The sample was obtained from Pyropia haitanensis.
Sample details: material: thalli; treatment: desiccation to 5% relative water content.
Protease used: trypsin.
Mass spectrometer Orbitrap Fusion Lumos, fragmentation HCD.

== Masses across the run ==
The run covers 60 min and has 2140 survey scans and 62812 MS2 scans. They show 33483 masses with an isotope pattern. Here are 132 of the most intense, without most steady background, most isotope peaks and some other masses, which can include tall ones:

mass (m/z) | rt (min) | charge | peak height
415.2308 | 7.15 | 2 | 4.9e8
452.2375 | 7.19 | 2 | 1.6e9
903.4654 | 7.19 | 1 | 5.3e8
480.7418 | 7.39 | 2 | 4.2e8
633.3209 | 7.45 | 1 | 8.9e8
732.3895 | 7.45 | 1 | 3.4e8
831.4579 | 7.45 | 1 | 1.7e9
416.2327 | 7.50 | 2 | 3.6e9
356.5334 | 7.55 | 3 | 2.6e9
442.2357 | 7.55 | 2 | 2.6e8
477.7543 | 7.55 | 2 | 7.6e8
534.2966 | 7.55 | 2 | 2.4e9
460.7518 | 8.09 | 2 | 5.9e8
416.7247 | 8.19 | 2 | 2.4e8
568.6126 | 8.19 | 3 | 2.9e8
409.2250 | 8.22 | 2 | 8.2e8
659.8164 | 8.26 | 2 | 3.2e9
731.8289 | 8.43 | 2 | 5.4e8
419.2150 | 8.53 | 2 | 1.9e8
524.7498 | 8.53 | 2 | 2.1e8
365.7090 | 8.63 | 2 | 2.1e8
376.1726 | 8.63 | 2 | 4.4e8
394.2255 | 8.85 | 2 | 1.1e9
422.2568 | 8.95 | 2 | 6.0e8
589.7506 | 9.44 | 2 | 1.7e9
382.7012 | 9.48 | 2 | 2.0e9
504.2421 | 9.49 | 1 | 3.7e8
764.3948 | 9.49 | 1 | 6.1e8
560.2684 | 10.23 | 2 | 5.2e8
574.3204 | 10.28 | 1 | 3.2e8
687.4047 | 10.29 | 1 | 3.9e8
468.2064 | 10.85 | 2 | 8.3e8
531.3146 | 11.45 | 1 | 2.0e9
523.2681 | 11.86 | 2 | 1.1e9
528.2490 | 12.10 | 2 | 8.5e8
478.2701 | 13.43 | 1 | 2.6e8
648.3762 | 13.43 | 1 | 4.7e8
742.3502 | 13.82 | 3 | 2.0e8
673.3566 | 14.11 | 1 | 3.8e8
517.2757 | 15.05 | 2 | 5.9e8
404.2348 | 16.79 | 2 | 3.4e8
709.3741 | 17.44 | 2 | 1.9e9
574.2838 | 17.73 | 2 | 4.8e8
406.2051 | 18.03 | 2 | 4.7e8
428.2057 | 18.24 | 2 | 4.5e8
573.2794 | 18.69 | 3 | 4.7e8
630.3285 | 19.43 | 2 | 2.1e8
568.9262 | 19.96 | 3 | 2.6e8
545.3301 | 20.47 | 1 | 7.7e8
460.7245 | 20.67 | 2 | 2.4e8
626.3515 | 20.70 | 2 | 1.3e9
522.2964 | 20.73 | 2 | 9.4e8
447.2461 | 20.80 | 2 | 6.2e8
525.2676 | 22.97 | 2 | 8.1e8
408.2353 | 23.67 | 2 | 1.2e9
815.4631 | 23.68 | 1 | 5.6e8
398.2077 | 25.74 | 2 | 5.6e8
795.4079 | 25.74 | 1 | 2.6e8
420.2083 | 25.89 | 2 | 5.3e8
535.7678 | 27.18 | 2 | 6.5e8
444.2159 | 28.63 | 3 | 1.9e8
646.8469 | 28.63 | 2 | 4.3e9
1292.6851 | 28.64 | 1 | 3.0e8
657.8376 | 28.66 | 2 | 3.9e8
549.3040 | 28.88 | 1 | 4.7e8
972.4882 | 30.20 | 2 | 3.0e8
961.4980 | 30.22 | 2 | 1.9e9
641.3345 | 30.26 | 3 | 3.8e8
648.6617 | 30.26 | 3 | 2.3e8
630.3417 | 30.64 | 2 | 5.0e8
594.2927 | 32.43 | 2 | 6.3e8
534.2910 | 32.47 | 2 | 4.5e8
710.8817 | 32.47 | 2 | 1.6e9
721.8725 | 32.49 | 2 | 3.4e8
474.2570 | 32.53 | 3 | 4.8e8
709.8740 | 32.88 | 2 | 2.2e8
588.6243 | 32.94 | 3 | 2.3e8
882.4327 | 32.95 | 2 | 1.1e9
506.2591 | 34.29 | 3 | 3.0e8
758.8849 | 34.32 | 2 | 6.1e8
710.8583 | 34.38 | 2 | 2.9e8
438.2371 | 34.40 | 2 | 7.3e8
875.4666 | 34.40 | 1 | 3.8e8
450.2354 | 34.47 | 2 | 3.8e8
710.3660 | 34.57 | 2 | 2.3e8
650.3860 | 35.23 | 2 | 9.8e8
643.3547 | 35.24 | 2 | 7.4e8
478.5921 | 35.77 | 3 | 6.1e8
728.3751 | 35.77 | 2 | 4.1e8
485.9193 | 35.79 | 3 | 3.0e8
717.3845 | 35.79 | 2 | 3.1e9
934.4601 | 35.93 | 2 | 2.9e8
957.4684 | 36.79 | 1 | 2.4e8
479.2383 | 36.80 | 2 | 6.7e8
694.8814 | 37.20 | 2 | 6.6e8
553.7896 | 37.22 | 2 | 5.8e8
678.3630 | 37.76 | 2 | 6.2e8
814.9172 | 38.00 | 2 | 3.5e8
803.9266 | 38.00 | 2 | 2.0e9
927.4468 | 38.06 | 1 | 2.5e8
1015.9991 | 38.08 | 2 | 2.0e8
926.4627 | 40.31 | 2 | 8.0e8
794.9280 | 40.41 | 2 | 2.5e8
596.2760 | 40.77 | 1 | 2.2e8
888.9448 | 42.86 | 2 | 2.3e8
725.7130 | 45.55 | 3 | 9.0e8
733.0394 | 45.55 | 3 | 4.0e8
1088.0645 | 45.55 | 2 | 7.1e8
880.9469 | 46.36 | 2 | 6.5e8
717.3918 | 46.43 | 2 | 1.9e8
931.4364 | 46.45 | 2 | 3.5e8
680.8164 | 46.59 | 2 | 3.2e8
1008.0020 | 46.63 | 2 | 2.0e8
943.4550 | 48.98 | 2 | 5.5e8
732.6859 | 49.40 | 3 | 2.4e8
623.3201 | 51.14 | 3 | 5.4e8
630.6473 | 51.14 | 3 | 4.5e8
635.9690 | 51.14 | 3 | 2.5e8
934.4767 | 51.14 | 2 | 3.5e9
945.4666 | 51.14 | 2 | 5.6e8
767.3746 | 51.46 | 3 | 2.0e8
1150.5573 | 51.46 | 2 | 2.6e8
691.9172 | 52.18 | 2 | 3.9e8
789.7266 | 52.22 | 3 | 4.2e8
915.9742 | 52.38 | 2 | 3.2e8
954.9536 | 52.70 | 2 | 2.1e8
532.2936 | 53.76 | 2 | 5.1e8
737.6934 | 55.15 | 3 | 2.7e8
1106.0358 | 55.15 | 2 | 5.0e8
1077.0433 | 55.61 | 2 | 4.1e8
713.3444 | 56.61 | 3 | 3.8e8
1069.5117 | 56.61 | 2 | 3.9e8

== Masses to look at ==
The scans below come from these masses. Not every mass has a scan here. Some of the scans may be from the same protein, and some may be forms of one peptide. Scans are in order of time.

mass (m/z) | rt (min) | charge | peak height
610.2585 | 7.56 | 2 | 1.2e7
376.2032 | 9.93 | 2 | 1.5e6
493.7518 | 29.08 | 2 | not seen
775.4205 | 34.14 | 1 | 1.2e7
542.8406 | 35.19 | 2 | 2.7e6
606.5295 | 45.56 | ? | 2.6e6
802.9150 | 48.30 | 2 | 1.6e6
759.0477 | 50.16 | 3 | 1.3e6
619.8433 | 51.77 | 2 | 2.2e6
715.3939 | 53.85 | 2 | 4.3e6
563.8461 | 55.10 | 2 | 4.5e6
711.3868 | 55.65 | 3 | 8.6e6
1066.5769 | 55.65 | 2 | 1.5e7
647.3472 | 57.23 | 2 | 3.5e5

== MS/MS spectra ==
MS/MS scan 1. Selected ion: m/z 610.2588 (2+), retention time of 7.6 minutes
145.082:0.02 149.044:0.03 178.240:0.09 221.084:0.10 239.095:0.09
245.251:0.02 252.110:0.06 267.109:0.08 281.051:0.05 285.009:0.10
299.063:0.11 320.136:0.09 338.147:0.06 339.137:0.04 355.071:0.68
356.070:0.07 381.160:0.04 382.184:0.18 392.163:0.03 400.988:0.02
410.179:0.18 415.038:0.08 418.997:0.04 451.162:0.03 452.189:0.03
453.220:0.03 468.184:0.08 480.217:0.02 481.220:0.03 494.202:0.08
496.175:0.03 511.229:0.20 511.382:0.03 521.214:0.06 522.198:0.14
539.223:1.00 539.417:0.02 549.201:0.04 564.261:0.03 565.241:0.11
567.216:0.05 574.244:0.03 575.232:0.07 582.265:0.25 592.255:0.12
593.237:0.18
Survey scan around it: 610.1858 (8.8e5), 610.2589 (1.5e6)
Peptide: unidentified

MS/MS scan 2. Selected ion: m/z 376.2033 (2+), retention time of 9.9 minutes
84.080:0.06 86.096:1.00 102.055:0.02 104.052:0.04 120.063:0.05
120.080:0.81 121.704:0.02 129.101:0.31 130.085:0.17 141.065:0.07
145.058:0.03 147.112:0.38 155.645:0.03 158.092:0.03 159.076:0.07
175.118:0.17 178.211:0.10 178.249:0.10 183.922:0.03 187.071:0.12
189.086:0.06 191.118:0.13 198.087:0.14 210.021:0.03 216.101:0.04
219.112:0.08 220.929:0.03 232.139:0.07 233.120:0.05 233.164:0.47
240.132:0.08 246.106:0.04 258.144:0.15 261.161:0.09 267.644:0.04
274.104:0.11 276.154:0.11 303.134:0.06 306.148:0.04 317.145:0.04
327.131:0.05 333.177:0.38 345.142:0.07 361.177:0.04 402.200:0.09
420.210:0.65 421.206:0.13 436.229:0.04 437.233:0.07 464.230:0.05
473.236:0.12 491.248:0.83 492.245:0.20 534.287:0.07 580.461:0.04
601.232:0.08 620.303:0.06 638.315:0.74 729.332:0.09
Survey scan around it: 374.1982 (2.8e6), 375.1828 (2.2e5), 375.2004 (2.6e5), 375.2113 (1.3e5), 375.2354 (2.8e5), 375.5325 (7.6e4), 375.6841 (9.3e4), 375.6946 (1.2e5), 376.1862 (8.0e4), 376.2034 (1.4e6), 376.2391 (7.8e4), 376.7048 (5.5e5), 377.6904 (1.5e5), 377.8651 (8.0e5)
Peptide: IFASGEK
Certainty: 0.99
From: Protein CfxQ homolog (cfxQ, Q1XDQ9, Pyropia yezoensis)
Peak labels:
84.08: imm(K-NH3)
86.10: imm(L/I)
102.06: imm(E)
120.08: imm(F)
129.10: y1-H2O+
130.09: y1-NH3+
141.07: AS-H2O internal
147.11: y1+
159.08: AS internal
187.07: GE internal
191.12: FA-CO internal
219.11: FA internal
233.16: a2+
258.14: y2-H2O+
261.16: b2+
274.10: SGE internal
276.15: y2+
306.15: FAS internal
333.18: y3+
345.14: ASGE internal
402.20: y4-H2O+
420.21: y4+
473.24: y5-H2O+
491.25: y5+
620.30: y6-H2O+
638.32: y6+

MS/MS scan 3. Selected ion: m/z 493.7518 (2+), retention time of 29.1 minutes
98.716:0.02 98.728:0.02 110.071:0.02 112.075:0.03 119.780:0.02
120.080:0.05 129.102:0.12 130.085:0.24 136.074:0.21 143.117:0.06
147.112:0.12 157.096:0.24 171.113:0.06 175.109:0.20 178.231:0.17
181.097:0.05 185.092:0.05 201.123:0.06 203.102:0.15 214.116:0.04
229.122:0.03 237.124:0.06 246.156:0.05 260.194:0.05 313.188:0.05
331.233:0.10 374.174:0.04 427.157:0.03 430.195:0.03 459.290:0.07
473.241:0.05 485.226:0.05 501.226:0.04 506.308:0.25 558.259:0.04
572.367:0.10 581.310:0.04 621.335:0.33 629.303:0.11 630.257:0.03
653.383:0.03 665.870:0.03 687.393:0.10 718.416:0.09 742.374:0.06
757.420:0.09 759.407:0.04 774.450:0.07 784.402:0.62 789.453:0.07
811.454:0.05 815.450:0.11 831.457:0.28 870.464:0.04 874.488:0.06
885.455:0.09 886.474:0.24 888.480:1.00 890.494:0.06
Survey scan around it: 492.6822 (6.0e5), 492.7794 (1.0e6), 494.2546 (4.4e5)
Peptide: TTYDFIAR
Certainty: 0.99
From: Uncharacterized protein (I4F81_010170, A0ACC3CCF9, Pyropia yezoensis)
Peak labels:
120.08: imm(F)
136.07: imm(Y)
175.11: a2+
185.09: b2-H2O+
203.10: b2+
246.16: y2+
506.31: y4+
621.34: y5+
784.40: y6+

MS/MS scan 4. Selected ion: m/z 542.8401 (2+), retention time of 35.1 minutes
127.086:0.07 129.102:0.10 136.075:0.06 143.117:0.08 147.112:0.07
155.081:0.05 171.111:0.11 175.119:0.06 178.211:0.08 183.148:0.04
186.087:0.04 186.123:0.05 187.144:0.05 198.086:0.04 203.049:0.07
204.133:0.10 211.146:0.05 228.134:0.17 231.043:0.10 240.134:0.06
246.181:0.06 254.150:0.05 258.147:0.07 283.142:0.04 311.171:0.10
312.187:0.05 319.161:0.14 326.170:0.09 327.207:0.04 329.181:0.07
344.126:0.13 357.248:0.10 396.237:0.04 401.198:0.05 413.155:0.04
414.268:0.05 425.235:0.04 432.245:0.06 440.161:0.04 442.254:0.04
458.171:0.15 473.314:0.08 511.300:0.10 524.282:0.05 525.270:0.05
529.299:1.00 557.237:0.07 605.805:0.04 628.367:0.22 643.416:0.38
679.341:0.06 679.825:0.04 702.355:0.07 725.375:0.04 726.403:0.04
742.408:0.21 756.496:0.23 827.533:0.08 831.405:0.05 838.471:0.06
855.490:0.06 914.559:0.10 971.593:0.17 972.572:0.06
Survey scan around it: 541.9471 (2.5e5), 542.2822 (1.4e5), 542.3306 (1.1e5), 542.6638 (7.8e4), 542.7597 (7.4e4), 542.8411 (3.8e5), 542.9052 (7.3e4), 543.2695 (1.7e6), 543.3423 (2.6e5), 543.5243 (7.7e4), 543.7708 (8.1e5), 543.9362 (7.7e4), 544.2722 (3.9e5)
Peptide: LGSALVAGGLVK
Certainty: 0.99
From: Uncharacterized protein (I4F81_010170, A0ACC3CCF9, Pyropia yezoensis)
Peak labels:
129.10: y1-H2O+
143.12: a2+
147.11: y1+
171.11: b2+
186.09: AGG internal
228.13: VAG internal
240.13: b3-H2O+
246.18: y2+
258.15: b3+
311.17: b4-H2O+
329.18: b4+
414.27: y9++
473.31: y5+
643.42: y7+
726.40: b9+
756.50: y8+
827.53: y9+
914.56: y10+
971.59: y11+

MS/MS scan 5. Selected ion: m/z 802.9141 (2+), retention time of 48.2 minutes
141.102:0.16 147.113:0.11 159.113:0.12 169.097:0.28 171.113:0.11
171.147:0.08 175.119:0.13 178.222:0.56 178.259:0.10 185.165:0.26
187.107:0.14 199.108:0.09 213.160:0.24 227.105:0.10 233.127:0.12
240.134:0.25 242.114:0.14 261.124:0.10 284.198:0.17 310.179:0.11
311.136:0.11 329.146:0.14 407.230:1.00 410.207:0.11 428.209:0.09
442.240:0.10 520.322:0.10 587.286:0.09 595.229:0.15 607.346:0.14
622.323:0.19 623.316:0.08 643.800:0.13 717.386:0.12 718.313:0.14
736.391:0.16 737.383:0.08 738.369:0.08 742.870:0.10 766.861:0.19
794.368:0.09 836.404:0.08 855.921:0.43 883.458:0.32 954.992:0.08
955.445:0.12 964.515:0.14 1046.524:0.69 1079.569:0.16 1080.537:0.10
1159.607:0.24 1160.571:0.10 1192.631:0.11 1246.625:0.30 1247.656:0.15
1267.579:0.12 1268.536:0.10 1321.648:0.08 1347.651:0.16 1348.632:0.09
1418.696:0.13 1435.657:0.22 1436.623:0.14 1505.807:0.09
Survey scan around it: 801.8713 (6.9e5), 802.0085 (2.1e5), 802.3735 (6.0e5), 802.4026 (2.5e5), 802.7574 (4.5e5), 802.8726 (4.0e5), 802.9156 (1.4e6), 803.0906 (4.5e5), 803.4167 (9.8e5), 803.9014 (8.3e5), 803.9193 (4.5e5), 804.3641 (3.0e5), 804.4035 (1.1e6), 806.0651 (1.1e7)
Peptide: VSATSIYFESLPYK
Certainty: 0.99
From: Uncharacterized protein (I4F81_002660, A0ACC3BQ44, Pyropia yezoensis)
Peak labels:
147.11: y1+
159.11: a2+
169.10: b2-H2O+
187.11: b2+
240.13: b3-H2O+
310.18: y2+
407.23: y3+
428.21: b5-H2O+
442.24: y7++
520.32: y4+
607.35: y5+
736.39: y6+
883.46: y7+
1046.52: y8+
1159.61: y9+
1246.63: y10+
1418.70: y12+

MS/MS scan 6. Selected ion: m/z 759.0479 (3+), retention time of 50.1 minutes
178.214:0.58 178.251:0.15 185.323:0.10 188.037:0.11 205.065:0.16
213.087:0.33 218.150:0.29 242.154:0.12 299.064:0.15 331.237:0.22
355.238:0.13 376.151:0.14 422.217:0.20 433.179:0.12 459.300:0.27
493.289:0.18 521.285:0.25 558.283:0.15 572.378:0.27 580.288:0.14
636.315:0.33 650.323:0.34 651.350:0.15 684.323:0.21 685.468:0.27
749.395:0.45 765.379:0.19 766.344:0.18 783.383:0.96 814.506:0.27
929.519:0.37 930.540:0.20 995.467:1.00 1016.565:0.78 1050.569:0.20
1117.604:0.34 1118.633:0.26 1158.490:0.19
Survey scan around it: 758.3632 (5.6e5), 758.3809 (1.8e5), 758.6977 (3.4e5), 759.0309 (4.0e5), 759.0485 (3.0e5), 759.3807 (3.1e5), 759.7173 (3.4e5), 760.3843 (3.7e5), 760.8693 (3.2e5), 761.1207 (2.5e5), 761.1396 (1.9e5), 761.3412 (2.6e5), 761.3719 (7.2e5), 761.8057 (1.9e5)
Peptide: VANHVDFPDYTSDELLQIAK
Certainty: 0.99
From: Protein CfxQ homolog (cfxQ, Q1XDQ9, Pyropia yezoensis)
Peak labels:
213.09: PD internal
218.15: y2+
331.24: y3+
355.24: LLQ internal
376.15: PDY internal
422.22: b4+
459.30: y4+
493.29: a5+
521.29: b5+
572.38: y5+
636.32: b6+
685.47: y6+
765.38: b7-H2O+
766.34: b7-NH3+
783.38: b7+
814.51: y7+
929.52: y8+
995.47: b9+
1016.57: y9+
1117.60: y10+

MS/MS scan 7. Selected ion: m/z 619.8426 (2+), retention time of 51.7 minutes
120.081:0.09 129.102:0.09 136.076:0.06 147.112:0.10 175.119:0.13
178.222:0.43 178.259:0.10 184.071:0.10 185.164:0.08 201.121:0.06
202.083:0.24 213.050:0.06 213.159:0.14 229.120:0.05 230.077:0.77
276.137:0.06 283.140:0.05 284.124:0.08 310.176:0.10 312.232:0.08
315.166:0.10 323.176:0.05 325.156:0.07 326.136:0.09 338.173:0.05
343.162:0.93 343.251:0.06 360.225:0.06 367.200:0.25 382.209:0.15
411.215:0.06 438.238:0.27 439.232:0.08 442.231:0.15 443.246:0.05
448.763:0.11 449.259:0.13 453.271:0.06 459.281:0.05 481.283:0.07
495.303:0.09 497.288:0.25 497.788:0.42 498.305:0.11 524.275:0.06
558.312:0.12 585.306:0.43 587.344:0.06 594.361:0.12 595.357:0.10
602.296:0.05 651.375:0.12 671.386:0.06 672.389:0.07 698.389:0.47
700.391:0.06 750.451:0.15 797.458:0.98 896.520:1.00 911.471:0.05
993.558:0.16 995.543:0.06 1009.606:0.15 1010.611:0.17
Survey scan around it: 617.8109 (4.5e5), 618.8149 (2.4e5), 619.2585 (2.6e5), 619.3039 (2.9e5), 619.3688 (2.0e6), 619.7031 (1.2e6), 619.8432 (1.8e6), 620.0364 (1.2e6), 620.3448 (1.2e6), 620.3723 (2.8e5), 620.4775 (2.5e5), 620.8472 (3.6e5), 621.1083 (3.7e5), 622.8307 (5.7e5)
Peptide: NDLVVIFAGYK
Certainty: 0.99
From: Protein CfxQ homolog (cfxQ, Q1XDQ9, Pyropia yezoensis)
Peak labels:
120.08: imm(F)
129.10: y1-H2O+
136.08: imm(Y)
147.11: y1+
185.16: LV-CO internal
202.08: a2+
213.05: b2-NH3+
213.16: LV internal
229.12: DL internal
230.08: b2+
276.14: FAG internal
310.18: y2+
312.23: LVV internal
315.17: a3+
325.16: b3-H2O+
326.14: b3-NH3+
343.16: b3+
367.20: y3+
438.24: y4+
442.23: b4+
448.76: y8++
524.28: b5-NH3+
585.31: y5+
698.39: y6+
797.46: y7+
896.52: y8+
1009.61: y9+
1010.61: y9+ isotope

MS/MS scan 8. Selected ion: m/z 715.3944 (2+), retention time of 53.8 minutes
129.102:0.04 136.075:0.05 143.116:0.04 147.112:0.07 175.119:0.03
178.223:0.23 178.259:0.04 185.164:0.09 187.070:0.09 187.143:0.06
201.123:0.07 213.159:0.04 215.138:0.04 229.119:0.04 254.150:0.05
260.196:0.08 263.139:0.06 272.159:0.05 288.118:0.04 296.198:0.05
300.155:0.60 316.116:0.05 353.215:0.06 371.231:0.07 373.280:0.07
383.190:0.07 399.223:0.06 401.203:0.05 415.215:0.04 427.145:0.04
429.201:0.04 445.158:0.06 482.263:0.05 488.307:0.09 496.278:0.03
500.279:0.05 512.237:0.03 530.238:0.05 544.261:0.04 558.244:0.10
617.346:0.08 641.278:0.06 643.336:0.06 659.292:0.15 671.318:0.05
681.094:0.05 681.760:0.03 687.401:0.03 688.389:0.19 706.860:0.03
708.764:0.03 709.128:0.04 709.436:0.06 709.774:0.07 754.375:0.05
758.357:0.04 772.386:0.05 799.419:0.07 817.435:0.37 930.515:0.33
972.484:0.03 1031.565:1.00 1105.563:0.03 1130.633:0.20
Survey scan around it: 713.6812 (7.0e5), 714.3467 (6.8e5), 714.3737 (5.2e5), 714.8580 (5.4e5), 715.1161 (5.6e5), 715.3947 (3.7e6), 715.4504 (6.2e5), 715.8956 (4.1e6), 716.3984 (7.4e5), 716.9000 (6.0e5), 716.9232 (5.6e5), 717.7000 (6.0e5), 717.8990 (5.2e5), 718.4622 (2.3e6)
Peptide: ADLVTIEAEDILK
Certainty: 0.99
From: Protein CfxQ homolog (cfxQ, Q1XDQ9, Pyropia yezoensis)
Peak labels:
129.10: y1-H2O+
147.11: y1+
185.16: LV-CO internal
187.07: b2+
187.14: TI-CO internal
201.12: VT internal
213.16: LV internal
215.14: TI internal
229.12: DL internal
260.20: y2+
272.16: a3+
300.16: b3+
316.12: AED internal
371.23: a4+
373.28: y3+
399.22: b4+
415.22: TIEA internal
429.20: AEDI internal
445.16: EAED internal
482.26: b5-H2O+
488.31: y4+
500.28: b5+
617.35: y5+
688.39: y6+
799.42: y7-H2O+
817.44: y7+
930.52: y8+
1031.57: y9+
1130.63: y10+

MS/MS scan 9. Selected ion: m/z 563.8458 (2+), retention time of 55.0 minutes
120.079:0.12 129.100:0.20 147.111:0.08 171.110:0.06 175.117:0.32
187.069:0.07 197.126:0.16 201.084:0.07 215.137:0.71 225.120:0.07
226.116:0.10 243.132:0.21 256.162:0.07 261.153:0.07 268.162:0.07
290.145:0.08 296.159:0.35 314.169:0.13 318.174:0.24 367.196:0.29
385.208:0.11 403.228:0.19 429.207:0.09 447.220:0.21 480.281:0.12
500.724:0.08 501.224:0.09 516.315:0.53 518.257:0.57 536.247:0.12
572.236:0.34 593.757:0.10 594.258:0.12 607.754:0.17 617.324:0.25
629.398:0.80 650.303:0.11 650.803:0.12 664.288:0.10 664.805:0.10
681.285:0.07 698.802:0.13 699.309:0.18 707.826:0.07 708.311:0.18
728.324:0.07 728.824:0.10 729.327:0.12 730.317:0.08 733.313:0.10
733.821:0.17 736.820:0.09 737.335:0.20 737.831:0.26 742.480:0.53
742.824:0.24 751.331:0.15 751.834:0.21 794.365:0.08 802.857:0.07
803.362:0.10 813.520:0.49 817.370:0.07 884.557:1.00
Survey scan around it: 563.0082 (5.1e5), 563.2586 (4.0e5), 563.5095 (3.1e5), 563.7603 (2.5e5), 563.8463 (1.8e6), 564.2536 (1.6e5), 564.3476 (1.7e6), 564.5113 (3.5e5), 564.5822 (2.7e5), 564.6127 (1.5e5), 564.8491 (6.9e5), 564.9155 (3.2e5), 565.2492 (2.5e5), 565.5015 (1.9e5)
Peptide: EIAALLLIDR
Certainty: 0.99
From: Protein CfxQ homolog (cfxQ, Q1XDQ9, Pyropia yezoensis)
Peak labels:
175.12: y1+
215.14: a2+
225.12: b2-H2O+
243.13: b2+
290.15: y2+
296.16: b3-H2O+
314.17: b3+
367.20: b4-H2O+
385.21: b4+
403.23: y3+
480.28: b5-H2O+
516.32: y4+
629.40: y5+
742.48: y6+
813.52: y7+
884.56: y8+

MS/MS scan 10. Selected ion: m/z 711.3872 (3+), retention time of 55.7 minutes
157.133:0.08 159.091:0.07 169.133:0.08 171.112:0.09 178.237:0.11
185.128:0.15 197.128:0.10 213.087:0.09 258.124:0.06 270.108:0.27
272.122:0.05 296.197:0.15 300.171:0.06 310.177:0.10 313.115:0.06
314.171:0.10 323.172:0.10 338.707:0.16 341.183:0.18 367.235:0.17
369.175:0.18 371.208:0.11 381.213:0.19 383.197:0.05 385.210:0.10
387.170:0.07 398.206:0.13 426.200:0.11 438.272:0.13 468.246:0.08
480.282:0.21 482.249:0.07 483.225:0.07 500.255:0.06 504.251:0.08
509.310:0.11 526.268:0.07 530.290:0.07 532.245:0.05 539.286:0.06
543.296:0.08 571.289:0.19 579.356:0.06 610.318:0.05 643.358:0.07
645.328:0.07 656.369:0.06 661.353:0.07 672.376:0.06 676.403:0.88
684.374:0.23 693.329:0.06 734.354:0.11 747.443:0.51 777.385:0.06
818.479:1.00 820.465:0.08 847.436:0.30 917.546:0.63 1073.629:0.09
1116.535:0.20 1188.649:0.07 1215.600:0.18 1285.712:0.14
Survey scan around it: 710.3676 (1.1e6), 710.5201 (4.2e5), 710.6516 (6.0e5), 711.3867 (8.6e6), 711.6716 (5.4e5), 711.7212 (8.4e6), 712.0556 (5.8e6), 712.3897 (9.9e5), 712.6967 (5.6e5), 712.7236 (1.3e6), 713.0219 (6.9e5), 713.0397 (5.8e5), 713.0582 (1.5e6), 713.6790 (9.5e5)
Peptide: LAEAWLYPDGVVAAPVVAYK
Certainty: 0.99
From: Uncharacterized protein (I4F81_004094, A0ACC3BU75, Pyropia yezoensis)
Peak labels:
157.13: a2+
159.09: imm(W)
169.13: PV-CO internal
171.11: VA internal
185.13: b2+
197.13: PV internal
213.09: PD internal
258.12: AW internal
270.11: PDG internal
272.12: AEA internal
296.20: PVV internal
300.17: WL internal
310.18: y2+
314.17: b3+
338.71: y6++
367.24: APVV internal
369.18: PDGV internal
371.21: AWL internal
381.21: y3+
385.21: b4+
387.17: EAW internal
468.25: PDGVV internal
480.28: y4+
500.26: EAWL internal
539.29: PDGVVA internal
543.30: a5+
571.29: b5+
579.36: y5+
643.36: y13++
676.40: y6+
684.37: b6+
747.44: y7+
818.48: y8+
847.44: b7+
917.55: y9+
1073.63: y11+
1116.54: b10+
1188.65: y12+
1215.60: b11+
1285.71: y13+

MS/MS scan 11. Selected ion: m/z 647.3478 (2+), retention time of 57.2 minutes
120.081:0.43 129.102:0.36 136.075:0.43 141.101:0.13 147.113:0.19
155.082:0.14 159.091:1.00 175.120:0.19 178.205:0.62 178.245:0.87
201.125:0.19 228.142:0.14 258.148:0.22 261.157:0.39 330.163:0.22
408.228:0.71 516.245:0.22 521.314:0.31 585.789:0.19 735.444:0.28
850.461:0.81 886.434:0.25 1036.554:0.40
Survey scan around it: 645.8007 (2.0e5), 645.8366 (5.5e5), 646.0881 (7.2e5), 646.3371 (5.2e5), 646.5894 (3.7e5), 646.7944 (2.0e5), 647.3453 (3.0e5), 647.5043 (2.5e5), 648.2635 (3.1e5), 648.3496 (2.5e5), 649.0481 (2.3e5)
Peptide: SGLWDTLIFNK
Certainty: 0.99
From: Uncharacterized protein (I4F81_010170, A0ACC3CCF9, Pyropia yezoensis)
Peak labels:
120.08: imm(F)
129.10: y1-H2O+
147.11: y1+
159.09: imm(W)
258.15: b3+
261.16: y2+
408.23: y3+
516.25: LWDT internal
521.31: y4+
735.44: y6+
850.46: y7+
1036.55: y8+

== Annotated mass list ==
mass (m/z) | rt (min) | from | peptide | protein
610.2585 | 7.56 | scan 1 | unlabelled | -
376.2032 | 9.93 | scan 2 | IFASGEK | cfxQ
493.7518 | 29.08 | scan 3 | TTYDFIAR | Uncharacterized protein (A0ACC3CCF9)
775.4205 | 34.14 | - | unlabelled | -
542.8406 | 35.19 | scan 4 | LGSALVAGGLVK | Uncharacterized protein (A0ACC3CCF9)
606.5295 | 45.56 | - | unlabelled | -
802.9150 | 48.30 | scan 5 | VSATSIYFESLPYK | Uncharacterized protein (A0ACC3BQ44)
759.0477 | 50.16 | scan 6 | VANHVDFPDYTSDELLQIAK | cfxQ
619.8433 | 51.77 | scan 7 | NDLVVIFAGYK | cfxQ
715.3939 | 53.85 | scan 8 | ADLVTIEAEDILK | cfxQ
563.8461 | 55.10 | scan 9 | EIAALLLIDR | cfxQ
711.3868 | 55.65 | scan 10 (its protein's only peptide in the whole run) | LAEAWLYPDGVVAAPVVAYK | Uncharacterized protein (A0ACC3BU75) (rests on one peptide)
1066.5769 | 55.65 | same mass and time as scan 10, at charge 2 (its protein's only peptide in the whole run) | LAEAWLYPDGVVAAPVVAYK | Uncharacterized protein (A0ACC3BU75) (rests on one peptide)
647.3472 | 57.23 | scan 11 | SGLWDTLIFNK | Uncharacterized protein (A0ACC3CCF9)

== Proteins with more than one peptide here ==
- Scans 2, 6, 7, 8 and 9: 5 peptides of Protein CfxQ homolog (cfxQ, Q1XDQ9, Pyropia yezoensis). These scans cover residues 47-56, 170-180, 197-216, 268-274 and 279-291 of its 300 residues.
- Scans 3, 4 and 11: 3 peptides of Uncharacterized protein (I4F81_010170, A0ACC3CCF9, Pyropia yezoensis). These scans cover residues 45-52, 92-103 and 368-378 of its 667 residues.